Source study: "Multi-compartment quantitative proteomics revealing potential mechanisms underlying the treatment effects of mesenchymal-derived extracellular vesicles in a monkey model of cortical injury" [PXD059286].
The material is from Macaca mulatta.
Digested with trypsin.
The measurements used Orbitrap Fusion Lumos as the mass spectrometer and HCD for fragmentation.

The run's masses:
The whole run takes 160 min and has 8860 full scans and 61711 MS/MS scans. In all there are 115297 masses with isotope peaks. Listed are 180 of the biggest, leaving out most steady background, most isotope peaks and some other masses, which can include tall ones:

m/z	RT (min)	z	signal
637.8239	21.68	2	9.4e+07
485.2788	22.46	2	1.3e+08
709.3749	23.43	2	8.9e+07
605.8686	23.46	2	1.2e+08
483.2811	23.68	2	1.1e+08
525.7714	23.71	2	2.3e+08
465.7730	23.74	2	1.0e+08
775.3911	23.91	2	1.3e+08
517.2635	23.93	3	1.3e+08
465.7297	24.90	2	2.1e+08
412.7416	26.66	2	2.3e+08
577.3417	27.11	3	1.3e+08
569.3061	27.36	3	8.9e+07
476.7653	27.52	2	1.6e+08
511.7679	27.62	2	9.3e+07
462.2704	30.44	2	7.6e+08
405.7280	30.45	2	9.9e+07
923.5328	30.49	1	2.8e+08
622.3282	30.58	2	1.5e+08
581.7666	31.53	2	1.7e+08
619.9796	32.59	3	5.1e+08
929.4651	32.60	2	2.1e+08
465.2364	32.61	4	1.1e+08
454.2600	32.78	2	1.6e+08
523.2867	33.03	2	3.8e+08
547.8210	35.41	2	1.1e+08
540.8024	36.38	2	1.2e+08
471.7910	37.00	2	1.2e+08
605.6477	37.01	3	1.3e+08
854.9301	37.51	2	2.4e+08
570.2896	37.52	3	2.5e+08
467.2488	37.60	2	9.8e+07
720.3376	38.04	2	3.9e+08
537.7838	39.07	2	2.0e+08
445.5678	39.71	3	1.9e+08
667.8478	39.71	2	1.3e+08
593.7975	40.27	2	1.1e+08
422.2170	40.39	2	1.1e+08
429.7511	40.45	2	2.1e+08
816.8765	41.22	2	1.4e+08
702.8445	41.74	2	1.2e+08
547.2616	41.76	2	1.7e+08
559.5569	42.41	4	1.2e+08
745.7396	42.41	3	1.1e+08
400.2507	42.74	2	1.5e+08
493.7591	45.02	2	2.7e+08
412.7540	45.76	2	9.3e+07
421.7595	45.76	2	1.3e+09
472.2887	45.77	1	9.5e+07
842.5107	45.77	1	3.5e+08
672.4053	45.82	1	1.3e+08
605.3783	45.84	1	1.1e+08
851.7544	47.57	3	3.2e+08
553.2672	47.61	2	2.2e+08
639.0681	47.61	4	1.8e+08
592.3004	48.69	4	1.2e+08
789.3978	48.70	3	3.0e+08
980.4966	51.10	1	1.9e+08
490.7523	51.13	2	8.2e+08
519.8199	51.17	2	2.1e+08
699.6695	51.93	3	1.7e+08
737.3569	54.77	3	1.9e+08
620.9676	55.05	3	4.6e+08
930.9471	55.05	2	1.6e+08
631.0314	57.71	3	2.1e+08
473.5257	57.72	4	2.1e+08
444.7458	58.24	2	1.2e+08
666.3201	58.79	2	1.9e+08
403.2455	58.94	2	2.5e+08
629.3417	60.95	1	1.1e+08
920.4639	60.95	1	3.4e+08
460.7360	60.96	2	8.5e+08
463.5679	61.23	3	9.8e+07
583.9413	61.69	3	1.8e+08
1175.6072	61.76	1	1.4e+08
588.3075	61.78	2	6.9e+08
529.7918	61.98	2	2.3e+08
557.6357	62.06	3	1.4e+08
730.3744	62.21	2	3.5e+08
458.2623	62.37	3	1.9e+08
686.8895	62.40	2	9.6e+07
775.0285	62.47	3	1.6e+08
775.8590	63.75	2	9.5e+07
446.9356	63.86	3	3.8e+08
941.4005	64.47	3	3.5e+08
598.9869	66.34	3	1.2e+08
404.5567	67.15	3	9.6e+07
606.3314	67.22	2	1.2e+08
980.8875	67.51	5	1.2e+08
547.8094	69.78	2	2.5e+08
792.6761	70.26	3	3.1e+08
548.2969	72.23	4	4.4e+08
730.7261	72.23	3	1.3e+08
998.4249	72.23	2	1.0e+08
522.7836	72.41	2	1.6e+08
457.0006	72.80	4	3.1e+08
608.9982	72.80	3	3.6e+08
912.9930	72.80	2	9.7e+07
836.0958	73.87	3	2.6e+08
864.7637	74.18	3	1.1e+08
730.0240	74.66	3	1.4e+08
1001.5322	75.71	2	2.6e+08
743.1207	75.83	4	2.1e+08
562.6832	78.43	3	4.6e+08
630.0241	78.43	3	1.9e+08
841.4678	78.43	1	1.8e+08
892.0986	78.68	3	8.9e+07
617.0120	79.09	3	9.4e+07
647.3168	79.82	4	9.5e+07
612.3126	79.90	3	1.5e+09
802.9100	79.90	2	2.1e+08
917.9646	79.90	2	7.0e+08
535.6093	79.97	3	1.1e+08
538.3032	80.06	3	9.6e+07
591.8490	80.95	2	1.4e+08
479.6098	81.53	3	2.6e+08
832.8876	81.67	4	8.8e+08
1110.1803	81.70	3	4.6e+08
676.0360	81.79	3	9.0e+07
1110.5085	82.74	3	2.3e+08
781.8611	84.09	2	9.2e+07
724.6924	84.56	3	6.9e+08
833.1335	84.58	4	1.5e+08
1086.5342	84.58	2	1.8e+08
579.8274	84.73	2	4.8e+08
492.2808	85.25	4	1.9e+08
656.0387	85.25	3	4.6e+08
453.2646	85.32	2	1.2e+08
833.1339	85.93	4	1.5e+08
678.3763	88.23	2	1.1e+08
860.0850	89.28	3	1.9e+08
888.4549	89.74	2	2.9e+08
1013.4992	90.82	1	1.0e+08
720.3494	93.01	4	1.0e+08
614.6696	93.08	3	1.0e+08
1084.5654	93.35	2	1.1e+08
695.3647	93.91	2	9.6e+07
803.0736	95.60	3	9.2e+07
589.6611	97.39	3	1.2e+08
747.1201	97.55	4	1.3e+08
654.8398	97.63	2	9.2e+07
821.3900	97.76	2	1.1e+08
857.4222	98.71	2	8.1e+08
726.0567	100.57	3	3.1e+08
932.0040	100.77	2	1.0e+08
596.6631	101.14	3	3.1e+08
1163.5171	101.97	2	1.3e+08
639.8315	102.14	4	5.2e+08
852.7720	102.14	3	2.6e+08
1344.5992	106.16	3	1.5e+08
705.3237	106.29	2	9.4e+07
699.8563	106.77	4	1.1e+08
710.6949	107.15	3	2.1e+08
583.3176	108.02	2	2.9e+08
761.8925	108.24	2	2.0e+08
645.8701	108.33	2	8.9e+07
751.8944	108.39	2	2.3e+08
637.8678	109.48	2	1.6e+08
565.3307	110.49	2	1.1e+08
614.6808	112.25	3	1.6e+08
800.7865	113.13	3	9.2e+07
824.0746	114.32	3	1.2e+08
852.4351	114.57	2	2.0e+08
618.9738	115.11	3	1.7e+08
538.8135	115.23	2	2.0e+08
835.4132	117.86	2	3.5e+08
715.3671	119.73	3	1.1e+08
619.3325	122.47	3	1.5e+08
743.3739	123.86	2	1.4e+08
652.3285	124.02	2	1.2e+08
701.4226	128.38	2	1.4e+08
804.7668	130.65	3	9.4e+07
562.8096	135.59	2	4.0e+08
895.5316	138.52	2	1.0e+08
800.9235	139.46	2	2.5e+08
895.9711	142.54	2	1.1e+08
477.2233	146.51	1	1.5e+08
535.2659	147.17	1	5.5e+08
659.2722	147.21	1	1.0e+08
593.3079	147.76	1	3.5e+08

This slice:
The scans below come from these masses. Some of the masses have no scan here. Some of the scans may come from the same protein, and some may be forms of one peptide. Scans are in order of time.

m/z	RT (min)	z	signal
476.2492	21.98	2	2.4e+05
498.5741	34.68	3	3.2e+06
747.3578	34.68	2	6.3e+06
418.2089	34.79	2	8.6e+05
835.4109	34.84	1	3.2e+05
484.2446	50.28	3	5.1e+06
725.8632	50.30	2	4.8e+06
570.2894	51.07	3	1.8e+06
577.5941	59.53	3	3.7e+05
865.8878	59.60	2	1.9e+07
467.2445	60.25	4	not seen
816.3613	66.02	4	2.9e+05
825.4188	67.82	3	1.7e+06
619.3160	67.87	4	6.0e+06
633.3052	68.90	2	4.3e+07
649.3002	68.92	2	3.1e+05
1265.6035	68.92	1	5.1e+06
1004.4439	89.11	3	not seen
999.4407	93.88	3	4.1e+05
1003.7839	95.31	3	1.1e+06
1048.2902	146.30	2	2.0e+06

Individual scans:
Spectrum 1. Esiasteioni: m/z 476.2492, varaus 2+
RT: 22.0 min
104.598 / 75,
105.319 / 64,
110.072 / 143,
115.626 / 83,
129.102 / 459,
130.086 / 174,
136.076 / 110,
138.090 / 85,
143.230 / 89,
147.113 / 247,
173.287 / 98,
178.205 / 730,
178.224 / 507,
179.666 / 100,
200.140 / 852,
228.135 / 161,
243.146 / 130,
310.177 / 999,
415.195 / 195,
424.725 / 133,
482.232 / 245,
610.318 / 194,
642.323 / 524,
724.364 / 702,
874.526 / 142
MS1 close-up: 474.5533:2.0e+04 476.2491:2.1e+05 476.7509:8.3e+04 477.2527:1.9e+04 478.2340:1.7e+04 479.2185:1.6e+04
Fragment matches: 147.113: y1 +K; 310.177: y2 +Y; 610.318: y5 +KGD; 724.364: y6 +N; 228.135: b2 +NL; 642.323: b6; 129.102: y1-H2O; 130.086: y1-NH3; 200.140: a2; 243.146: int. NK; 415.195: int. NKGD; 136.076: Y immonium
Peptide matches:
1. NLNKGDYK, almost certain, 99%

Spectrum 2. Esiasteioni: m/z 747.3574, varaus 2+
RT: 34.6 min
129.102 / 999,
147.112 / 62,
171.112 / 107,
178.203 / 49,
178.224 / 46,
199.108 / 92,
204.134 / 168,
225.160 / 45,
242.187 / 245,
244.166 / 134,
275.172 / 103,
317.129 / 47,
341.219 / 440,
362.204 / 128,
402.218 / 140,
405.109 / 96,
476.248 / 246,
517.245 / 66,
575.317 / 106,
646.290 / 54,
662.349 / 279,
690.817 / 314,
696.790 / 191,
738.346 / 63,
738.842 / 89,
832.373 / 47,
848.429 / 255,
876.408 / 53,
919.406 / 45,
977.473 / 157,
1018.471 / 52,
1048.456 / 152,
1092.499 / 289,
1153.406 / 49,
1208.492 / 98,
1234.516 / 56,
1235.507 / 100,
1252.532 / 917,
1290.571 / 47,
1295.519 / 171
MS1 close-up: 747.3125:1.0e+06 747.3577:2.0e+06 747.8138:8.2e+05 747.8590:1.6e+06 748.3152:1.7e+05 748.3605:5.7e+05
Fragment matches: 147.112: y1 +K; 204.134: y2 +G; 275.172: y3 +A; 362.204: y4 +S; 476.248: y5 +N; 575.317: y6 +V; 662.349: y7 +S; 848.429: y8 +W; 977.473: y9 +E; 1092.499: y10 +D; 1252.532: y11 +C[Carbamidomethyl]; 690.817: y12++ +K; 242.187: b2 +LK; 402.218: b3 +C[Carbamidomethyl]; 517.245: b4 +D; 646.290: b5 +E; 832.373: b6 +W; 919.406: b7 +S; 1018.471: b8 +V; 1290.571: b11 +NSA; 129.102: y1-H2O; 1234.516: y11-H2O; 1235.507: y11-NH3; 225.160: b2-NH3; 738.842: p-NH3++; 405.109: int. C[Carbamidomethyl]DE
Peptide matches:
1. LKC[Carbamidomethyl]DEWSVNSAGK, almost certain, 99%
Looks chimeric with: TPSC[Carbamidomethyl]GDNC[Carbamidomethyl]NFPPK/2 at m/z 747.31, with 199.108: b2; 244.166: y2; 341.219: y3; 876.408: y7; 1048.456: y9; 1153.406: b10; 1208.492: y10; 1295.519: y11

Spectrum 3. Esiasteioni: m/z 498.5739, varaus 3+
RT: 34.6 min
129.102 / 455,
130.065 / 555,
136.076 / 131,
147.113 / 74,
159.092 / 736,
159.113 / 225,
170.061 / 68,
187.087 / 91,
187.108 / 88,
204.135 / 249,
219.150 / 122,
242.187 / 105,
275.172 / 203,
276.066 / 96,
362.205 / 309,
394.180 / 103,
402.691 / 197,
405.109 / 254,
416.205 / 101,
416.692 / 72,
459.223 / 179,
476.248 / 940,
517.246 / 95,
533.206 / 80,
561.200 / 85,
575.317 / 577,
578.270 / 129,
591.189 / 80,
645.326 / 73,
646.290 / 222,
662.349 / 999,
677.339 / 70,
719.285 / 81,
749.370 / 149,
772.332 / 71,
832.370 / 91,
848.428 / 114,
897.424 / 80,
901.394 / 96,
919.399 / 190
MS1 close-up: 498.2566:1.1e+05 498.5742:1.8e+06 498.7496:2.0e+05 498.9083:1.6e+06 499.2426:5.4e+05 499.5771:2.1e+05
Same neutral mass as scan 2, at another charge and at about the same time. The peaks in common include that scan's y1, y2, y3, y4, y5, y6, y7 and y8.
Fragment matches: 147.113: y1 +K; 204.135: y2 +G; 275.172: y3 +A; 362.205: y4 +S; 476.248: y5 +N; 575.317: y6 +V; 662.349: y7 +S; 848.428: y8 +W; 242.187: b2 +LK; 517.246: b4 +C[Carbamidomethyl]D; 646.290: b5 +E; 832.370: b6 +W; 416.692: b6++; 919.399: b7 +S; 129.102: y1-H2O; 187.108: y2-NH3; 459.223: y5-NH3; 645.326: y7-NH3; 416.205: y8-NH3++; 901.394: b7-H2O; 276.066: int. C[Carbamidomethyl]D; 405.109: int. C[Carbamidomethyl]DE; 533.206: int. KC[Carbamidomethyl]DE; 591.189: int. C[Carbamidomethyl]DEW; 159.092: W immonium
Peptide matches:
1. LKC[Carbamidomethyl]DEWSVNSAGK, almost certain, 99%

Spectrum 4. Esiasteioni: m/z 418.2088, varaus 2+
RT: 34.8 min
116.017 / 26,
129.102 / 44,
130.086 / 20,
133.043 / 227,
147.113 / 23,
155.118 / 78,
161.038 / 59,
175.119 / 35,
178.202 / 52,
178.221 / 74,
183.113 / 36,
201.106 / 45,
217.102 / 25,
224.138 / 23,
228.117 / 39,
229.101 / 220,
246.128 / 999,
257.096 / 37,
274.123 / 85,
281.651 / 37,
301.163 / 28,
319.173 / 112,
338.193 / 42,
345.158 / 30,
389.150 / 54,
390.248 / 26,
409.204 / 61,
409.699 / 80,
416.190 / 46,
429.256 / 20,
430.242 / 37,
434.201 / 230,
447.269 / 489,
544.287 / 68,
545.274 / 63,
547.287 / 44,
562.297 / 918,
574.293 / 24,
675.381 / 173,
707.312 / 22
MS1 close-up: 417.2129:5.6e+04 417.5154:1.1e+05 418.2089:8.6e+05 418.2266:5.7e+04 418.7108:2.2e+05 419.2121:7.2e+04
Fragment matches: 147.113: y1 +K; 390.248: y3 +SR; 447.269: y4 +G; 224.138: y4++; 562.297: y5 +D; 281.651: y5++; 675.381: y6 +L; 338.193: y6++; 274.123: b2 +C[Carbamidomethyl]L; 389.150: b3 +D; 345.158: b6++ +GSR; 129.102: y1-H2O; 130.086: y1-NH3; 429.256: y4-H2O; 430.242: y4-NH3; 544.287: y5-H2O; 545.274: y5-NH3; 133.043: a1; 246.128: a2; 409.204: p-H2O++; 409.699: p-NH3++; 301.163: int. GSR; 416.190: int. DGSR
Peptide matches:
1. C[Carbamidomethyl]LDGSRK, almost certain, 98%

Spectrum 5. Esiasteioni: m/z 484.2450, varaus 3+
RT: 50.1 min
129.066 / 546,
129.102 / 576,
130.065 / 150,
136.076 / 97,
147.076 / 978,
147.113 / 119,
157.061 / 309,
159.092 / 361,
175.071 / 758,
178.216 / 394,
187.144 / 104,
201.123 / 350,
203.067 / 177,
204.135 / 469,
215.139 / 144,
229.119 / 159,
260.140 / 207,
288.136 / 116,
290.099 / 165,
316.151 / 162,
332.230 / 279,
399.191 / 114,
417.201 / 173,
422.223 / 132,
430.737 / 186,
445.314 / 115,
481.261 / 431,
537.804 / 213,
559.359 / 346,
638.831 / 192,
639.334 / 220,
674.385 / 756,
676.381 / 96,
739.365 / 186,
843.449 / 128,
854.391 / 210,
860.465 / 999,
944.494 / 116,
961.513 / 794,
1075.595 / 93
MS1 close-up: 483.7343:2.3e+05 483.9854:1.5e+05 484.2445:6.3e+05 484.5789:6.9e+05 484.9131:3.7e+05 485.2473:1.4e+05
Fragment matches: 147.113: y1 +K; 204.135: y2 +G; 332.230: y3 +K; 445.314: y4 +L; 559.359: y5 +N; 674.385: y6 +D; 860.465: y7 +W; 430.737: y7++; 961.513: y8 +T; 481.261: y8++; 537.804: y9++ +L; 638.831: y11++ +SD; 175.071: b2 +SS; 129.102: y1-H2O; 422.223: y7-NH3++; 944.494: y8-NH3; 157.061: b2-H2O; 147.076: a2; 187.144: int. LT-CO; 201.123: int. DL-CO; 203.067: int. SD; 215.139: int. LT; 229.119: int. DL; 260.140: int. TW-CO; 288.136: int. TW; 290.099: int. SSD; 316.151: int. SDL; 417.201: int. SDLT; 159.092: W immonium; 639.334: y11++ isotope
Peptide matches:
1. SSSDLTWDNLKGK, almost certain, 99%

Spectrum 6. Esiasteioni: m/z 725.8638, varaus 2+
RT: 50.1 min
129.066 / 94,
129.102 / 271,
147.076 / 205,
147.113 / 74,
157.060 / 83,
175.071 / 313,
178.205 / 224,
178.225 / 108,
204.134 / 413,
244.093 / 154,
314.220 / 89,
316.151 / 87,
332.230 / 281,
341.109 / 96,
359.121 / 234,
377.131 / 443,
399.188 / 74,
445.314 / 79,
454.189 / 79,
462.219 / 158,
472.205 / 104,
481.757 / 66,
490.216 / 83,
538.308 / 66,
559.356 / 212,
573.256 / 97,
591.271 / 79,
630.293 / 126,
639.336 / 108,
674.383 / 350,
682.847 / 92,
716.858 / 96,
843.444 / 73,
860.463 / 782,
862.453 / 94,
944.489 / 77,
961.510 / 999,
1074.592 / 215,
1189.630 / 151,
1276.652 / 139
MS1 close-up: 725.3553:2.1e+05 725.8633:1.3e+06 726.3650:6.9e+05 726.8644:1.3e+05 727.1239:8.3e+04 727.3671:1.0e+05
The same neutral mass as scan 5, at another charge and at about the same time. The peaks in common include scan 5's y1, y2, y3, y4, y5, y6, y7 and y8.
Fragment matches: 147.113: y1 +K; 204.134: y2 +G; 332.230: y3 +K; 445.314: y4 +L; 559.356: y5 +N; 674.383: y6 +D; 860.463: y7 +W; 961.510: y8 +T; 1074.592: y9 +L; 1189.630: y10 +D; 1276.652: y11 +S; 175.071: b2 +SS; 377.131: b4 +SD; 490.216: b5 +L; 129.102: y1-H2O; 314.220: y3-H2O; 843.444: y7-NH3; 944.489: y8-NH3; 157.060: b2-H2O; 244.093: b3-H2O; 359.121: b4-H2O; 472.205: b5-H2O; 573.256: b6-H2O; 147.076: a2; 462.219: a5; 716.858: p-H2O++; 316.151: int. SDL
Peptide matches:
1. SSSDLTWDNLKGK, almost certain, 99%

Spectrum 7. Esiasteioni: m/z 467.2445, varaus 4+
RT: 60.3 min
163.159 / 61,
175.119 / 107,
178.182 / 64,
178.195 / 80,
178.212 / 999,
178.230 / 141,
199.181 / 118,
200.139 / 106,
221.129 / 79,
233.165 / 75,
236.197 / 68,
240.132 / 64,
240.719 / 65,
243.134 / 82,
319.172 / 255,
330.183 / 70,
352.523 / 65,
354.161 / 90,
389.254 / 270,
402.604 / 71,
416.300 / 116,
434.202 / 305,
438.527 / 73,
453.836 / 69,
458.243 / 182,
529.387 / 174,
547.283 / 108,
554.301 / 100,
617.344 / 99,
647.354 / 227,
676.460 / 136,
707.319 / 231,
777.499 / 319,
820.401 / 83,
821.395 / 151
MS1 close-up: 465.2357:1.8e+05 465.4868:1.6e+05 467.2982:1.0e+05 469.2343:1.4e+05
Fragment matches: 175.119: y1 +R; 319.172: y3 +GS; 434.202: y4 +D; 547.283: y5 +L; 707.319: y6 +C[Carbamidomethyl]; 354.161: y6++; 820.401: y7 +L; 458.243: b8-H2O++; 200.139: a2
Peptide matches:
1. NLNKGDYKLLC[Carbamidomethyl]LDGSR, highly likely, 90%

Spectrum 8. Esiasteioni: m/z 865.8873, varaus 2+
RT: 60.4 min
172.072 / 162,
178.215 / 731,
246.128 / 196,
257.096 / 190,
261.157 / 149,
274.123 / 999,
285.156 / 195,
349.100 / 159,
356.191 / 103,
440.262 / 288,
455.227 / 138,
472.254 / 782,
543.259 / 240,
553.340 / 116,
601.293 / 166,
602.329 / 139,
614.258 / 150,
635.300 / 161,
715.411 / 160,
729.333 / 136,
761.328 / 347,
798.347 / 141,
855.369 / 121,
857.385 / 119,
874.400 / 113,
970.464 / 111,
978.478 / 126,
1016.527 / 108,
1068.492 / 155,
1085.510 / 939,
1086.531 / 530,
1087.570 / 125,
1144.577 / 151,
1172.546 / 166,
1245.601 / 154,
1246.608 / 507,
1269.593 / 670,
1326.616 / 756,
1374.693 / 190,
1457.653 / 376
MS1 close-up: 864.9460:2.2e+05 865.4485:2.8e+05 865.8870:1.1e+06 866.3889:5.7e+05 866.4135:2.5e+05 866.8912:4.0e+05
Fragment matches: 261.157: y2 +NK; 472.254: y4 +PN; 601.293: y5 +E; 761.328: y6 +C[Carbamidomethyl]; 1085.510: y9 +PNL; 543.259: y9++; 1172.546: y10 +S; 1269.593: y11 +P; 635.300: y11++; 1326.616: y12 +G; 1457.653: y13 +M; 729.333: y13++; 274.123: b2 +LC[Carbamidomethyl]; 455.227: y4-NH3; 1068.492: y9-NH3; 246.128: a2; 857.385: p-NH3++; 349.100: int. C[Carbamidomethyl]MG; 614.258: int. PNLC[Carbamidomethyl]E
Peptide matches:
1. LC[Carbamidomethyl]MGPSPNLC[Carbamidomethyl]EPNNK, almost certain, 99%

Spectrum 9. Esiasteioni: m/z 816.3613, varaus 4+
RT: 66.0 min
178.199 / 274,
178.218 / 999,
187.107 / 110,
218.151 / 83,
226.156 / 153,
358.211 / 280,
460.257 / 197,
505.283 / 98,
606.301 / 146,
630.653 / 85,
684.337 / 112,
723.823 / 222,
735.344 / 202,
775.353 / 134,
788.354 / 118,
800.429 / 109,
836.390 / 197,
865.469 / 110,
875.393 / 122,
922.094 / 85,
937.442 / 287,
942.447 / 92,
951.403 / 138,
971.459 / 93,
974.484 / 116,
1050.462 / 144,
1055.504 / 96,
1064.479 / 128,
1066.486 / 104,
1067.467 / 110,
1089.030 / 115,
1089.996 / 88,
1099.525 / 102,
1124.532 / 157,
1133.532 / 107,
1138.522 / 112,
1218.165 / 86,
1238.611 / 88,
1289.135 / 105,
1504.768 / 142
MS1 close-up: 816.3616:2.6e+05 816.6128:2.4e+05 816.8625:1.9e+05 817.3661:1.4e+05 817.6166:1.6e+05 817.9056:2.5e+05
Fragment matches: 218.151: y2 +AK; 606.301: y5 +DC[Carbamidomethyl]I; 735.344: y6 +E; 836.390: y7 +T; 937.442: y8 +T; 1066.486: y9 +E; 942.447: y16++; 951.403: b7; 1050.462: b8 +V; 1089.996: b19-H2O++
Peptide matches:
1. LKC[Carbamidomethyl]DEW[Dioxidation]SVNSAGKIEC[Carbamidomethyl]ESAETTEDC[Carbamidomethyl]IAK, less likely, 35%

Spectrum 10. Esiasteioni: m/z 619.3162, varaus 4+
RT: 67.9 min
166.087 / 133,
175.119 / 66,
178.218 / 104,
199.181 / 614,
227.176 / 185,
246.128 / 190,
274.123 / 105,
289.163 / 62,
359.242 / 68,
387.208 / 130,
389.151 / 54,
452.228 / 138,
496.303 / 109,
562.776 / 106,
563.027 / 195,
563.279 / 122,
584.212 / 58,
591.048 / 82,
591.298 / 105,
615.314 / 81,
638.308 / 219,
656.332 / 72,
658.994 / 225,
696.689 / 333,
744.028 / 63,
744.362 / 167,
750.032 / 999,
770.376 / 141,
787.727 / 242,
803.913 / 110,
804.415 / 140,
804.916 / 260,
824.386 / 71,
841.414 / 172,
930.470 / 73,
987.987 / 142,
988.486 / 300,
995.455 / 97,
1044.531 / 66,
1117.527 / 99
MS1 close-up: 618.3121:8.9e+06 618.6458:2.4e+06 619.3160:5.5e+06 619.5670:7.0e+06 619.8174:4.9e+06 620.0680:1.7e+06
Fragment matches: 175.119: y1 +R; 359.242: y3 +LA; 496.303: y4 +H; 656.332: y5 +C[Carbamidomethyl]; 770.376: y6 +N; 841.414: y7 +A; 988.486: y8 +F; 1117.527: y9 +E; 930.470: y16++; 987.987: y17++ +D; 658.994: y17+++; 1044.531: y18++ +L; 696.689: y18+++; 750.032: y19+++ +C[Carbamidomethyl]; 562.776: y19++++; 787.727: y20+++ +L; 591.048: y20++++; 227.176: b2 +LL; 387.208: b3 +C[Carbamidomethyl]; 824.386: y7-NH3; 199.181: a2; 246.128: int. LC[Carbamidomethyl]-CO; 274.123: int. LC[Carbamidomethyl]; 389.151: int. C[Carbamidomethyl]LD; 563.027: y19++++ isotope; 563.279: y19++++ 2nd isotope; 591.298: y20++++ isotope
Peptide matches:
1. LLC[Carbamidomethyl]LDGSRKSVQEFANC[Carbamidomethyl]HLAR, almost certain, 99%

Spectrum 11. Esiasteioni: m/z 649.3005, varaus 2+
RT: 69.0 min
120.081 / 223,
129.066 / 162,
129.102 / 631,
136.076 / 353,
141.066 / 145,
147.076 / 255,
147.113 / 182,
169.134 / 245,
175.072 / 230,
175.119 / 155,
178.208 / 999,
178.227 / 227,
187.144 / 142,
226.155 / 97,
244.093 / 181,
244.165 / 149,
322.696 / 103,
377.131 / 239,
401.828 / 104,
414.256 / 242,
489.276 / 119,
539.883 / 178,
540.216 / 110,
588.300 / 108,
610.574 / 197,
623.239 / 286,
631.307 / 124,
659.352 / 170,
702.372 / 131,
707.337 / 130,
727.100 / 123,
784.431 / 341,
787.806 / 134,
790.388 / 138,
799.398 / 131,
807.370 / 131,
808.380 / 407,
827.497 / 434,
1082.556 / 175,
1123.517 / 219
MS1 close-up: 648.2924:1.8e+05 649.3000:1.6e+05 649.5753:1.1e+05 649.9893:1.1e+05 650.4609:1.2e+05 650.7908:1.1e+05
Against scan 6, the neutral mass is about 153.13 Da lighter. Recurring here: that scan's b2, b4 and y1. Shifted by that mass: scan 6's y7 to 707.337 (y5 here), y8 to 808.380 (y6 here), y11 to 1123.517 (y9 here).
Fragment matches: 147.113: y1 +K; 489.276: y4 +DNL; 707.337: y5 +W[Dioxidation]; 808.380: y6 +T; 1123.517: y9 +SDL; 175.072: b2 +SS; 377.131: b4 +SD; 129.102: y1-H2O; 790.388: y6-H2O; 244.093: b3-H2O; 147.076: a2
Peptide matches:
1. SSSDLTW[Dioxidation]DNLK, highly likely, 90%

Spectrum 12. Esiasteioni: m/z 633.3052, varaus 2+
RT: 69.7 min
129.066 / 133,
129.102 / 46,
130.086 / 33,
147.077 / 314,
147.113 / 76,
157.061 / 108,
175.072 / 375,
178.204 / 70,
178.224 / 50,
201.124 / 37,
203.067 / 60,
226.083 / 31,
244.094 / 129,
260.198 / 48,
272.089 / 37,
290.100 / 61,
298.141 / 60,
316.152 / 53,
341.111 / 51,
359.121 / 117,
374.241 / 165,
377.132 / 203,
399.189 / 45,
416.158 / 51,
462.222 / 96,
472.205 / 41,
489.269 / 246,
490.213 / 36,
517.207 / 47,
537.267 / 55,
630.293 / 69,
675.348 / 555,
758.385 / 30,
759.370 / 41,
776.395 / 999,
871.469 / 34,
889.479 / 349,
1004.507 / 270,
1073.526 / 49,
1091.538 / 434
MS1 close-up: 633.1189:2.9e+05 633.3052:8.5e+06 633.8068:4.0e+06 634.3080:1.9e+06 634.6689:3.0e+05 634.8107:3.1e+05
Against scan 11, the neutral mass is about 31.99 Da lighter. The peaks in common include scan 11's b2, b4, y1 and y4. Shifted by that mass: scan 11's y5 to 675.348, y6 to 776.395, y9 to 1091.538.
Fragment matches: 147.113: y1 +K; 260.198: y2 +L; 374.241: y3 +N; 489.269: y4 +D; 675.348: y5 +W; 776.395: y6 +T; 889.479: y7 +L; 1004.507: y8 +D; 1091.538: y9 +S; 175.072: b2 +SS; 377.132: b4 +SD; 490.213: b5 +L; 129.102: y1-H2O; 130.086: y1-NH3; 758.385: y6-H2O; 759.370: y6-NH3; 871.469: y7-H2O; 1073.526: y9-H2O; 537.267: y9-H2O++; 157.061: b2-H2O; 244.094: b3-H2O; 359.121: b4-H2O; 472.205: b5-H2O; 147.077: a2; 462.222: a5; 203.067: int. SD; 272.089: int. SSD-H2O; 290.100: int. SSD; 298.141: int. SDL-H2O; 316.152: int. SDL; 416.158: int. WDN; 517.207: int. TWDN
Peptide matches:
1. SSSDLTWDNLK, almost certain, 99%

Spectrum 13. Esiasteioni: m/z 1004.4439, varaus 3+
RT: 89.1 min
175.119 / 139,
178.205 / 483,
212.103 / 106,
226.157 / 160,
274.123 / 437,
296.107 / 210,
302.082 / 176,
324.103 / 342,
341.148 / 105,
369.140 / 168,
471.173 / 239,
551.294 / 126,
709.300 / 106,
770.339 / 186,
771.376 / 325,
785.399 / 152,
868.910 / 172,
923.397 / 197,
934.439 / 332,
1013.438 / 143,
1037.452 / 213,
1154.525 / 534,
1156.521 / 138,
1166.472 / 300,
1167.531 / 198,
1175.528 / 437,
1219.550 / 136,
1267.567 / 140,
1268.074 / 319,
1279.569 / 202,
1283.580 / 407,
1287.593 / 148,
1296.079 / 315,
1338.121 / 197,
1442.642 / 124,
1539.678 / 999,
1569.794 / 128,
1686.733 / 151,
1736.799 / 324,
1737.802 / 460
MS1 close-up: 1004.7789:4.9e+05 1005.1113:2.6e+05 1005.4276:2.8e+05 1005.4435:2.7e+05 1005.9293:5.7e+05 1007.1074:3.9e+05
Fragment matches: 175.119: y1 +R; 551.294: y5; 771.376: y7 +GY; 934.439: y8 +Y; 1154.525: y10 +GY; 1283.580: y11 +E; 1736.799: y15; 868.910: y15++; 1013.438: y17++ +C[Carbamidomethyl]E; 1175.528: y20++ +PNL; 1267.567: y22++ +PS; 1296.079: y23++ +G; 274.123: b2 +LC[Carbamidomethyl]; 1268.074: y22++ isotope; 1737.802: y15 isotope
Peptide matches:
1. LC[Carbamidomethyl]M[Oxidation]GPSPNLC[Carbamidomethyl]EPNNKEGYYGYTGAFR, highly likely, 90%

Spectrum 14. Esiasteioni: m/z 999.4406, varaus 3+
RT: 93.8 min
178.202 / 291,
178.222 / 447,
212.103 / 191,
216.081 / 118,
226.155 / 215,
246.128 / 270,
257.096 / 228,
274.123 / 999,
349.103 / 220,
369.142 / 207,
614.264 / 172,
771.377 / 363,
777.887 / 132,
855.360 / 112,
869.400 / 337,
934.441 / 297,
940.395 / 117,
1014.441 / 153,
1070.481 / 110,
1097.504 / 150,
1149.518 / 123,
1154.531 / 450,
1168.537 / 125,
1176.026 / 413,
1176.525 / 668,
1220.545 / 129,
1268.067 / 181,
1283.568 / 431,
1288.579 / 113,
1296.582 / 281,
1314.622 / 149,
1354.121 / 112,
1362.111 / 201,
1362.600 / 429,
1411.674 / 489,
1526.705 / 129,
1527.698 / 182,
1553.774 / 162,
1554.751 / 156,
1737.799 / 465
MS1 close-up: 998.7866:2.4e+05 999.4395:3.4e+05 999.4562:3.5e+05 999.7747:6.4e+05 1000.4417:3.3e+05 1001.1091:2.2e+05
Relative to scan 13, the neutral mass is about 15.01 Da lighter. Recurring here: scan 13's b2, y7, y8, y10 and y11.
Fragment matches: 771.377: y7; 934.441: y8 +Y; 1097.504: y9 +Y; 1154.531: y10 +G; 1283.568: y11 +E; 1411.674: y12 +K; 1526.705: y13 +N[Deamidated]; 1737.799: y15 +PN; 869.400: y15++; 1070.481: y18++ +LC[Carbamidomethyl]E; 1176.026: y20++ +PN; 1268.067: y22++ +PS; 1296.582: y23++ +G; 1362.111: y24++ +M; 274.123: b2 +LC[Carbamidomethyl]; 246.128: a2; 212.103: int. PN; 349.103: int. C[Carbamidomethyl]MG; 614.264: int. PNLC[Carbamidomethyl]E; 1176.525: y20++ isotope; 1527.698: y13 isotope
Peptide matches:
1. LC[Carbamidomethyl]MGPSPNLC[Carbamidomethyl]EPNN[Deamidated]KEGYYGYTGAFR, more likely than not, 80%
2. LC[Carbamidomethyl]MGPSPNLC[Carbamidomethyl]EPN[Deamidated]NKEGYYGYTGAFR, less likely, 20%

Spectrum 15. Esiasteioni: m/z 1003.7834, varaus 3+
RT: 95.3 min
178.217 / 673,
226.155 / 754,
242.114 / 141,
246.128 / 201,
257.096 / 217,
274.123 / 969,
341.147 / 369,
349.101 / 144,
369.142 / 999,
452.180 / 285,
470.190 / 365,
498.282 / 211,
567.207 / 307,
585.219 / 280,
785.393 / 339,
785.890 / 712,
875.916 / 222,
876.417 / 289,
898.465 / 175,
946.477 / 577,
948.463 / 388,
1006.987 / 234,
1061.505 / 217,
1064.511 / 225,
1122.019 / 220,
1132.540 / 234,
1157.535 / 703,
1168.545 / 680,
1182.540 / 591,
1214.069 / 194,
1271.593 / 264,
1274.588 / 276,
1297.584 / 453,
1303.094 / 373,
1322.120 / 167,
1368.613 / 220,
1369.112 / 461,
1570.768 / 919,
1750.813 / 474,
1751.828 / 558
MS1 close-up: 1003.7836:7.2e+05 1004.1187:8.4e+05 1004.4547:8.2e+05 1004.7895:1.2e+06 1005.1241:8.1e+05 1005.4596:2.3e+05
Fragment matches: 785.393: y7; 948.463: y8 +Y; 1168.545: y10 +GY; 1297.584: y11 +E; 1750.813: y15; 875.916: y15++; 1182.540: y20++; 1274.588: y22++ +PS; 1303.094: y23++ +G; 1368.613: y24++ +M; 274.123: b2 +LC[Carbamidomethyl]; 246.128: a2; 242.114: int. GPS; 341.147: int. EPN; 349.101: int. C[Carbamidomethyl]MG; 876.417: y15++ isotope; 1369.112: y24++ isotope; 1751.828: y15 isotope
Peptide matches:
1. LC[Carbamidomethyl]MGPSPNLC[Carbamidomethyl]EPNNKEGYYGYTGAFR[Methyl], less likely, 35%

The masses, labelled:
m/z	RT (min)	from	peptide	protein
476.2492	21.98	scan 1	NLNKGDYK	Serotransferrin (A0A5K1UJL3)
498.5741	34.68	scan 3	LKC[Carbamidomethyl]DEWSVNSAGK	Serotransferrin (A0A5K1UJL3)
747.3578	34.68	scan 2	LKC[Carbamidomethyl]DEWSVNSAGK	Serotransferrin (A0A5K1UJL3)
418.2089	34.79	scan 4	C[Carbamidomethyl]LDGSRK	Serotransferrin (A0A5K1UJL3)
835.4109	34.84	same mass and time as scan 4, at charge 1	C[Carbamidomethyl]LDGSRK	Serotransferrin (A0A5K1UJL3)
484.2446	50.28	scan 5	SSSDLTWDNLKGK	Serotransferrin (A0A5K1UJL3)
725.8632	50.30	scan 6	SSSDLTWDNLKGK	Serotransferrin (A0A5K1UJL3)
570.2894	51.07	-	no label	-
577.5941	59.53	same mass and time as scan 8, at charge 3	LC[Carbamidomethyl]MGPSPNLC[Carbamidomethyl]EPNNK	Serotransferrin (A0A5K1UJL3)
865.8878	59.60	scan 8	LC[Carbamidomethyl]MGPSPNLC[Carbamidomethyl]EPNNK	Serotransferrin (A0A5K1UJL3)
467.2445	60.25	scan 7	NLNKGDYKLLC[Carbamidomethyl]LDGSR	Serotransferrin (A0A5K1UJL3)
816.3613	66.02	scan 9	LKC[Carbamidomethyl]DEW[Dioxidation]SVNSAGKIEC[Carbamidomethyl]ESAETTEDC[Carbamidomethyl]IAK (only a guess)	Serotransferrin (A0A5K1UJL3), if the peptide is right
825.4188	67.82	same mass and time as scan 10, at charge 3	LLC[Carbamidomethyl]LDGSRKSVQEFANC[Carbamidomethyl]HLAR	Serotransferrin (A0A5K1UJL3)
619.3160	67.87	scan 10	LLC[Carbamidomethyl]LDGSRKSVQEFANC[Carbamidomethyl]HLAR	Serotransferrin (A0A5K1UJL3)
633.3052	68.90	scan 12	SSSDLTWDNLK	Serotransferrin (A0A5K1UJL3)
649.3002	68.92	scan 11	SSSDLTW[Dioxidation]DNLK	Serotransferrin (A0A5K1UJL3)
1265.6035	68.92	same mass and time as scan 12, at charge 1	SSSDLTWDNLK	Serotransferrin (A0A5K1UJL3)
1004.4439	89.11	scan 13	LC[Carbamidomethyl]M[Oxidation]GPSPNLC[Carbamidomethyl]EPNNKEGYYGYTGAFR	Serotransferrin (A0A5K1UJL3)
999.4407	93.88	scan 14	LC[Carbamidomethyl]MGPSPNLC[Carbamidomethyl]EPNN[Deamidated]KEGYYGYTGAFR (site uncertain)	Serotransferrin (A0A5K1UJL3)
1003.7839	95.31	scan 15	LC[Carbamidomethyl]MGPSPNLC[Carbamidomethyl]EPNNKEGYYGYTGAFR[Methyl] (only a guess)	Serotransferrin (A0A5K1UJL3), if the peptide is right
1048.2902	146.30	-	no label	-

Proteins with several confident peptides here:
- Scans 1, 2, 3, 4, 5, 6, 7, 8, 10, 11, 12, 13 and 14: 9 peptides of Serotransferrin (TF, A0A5K1UJL3). These scans cover residues 372-384, 454-466, 516-541 and 572-600 of its 698 residues. Scans 9 and 15 may belong here too.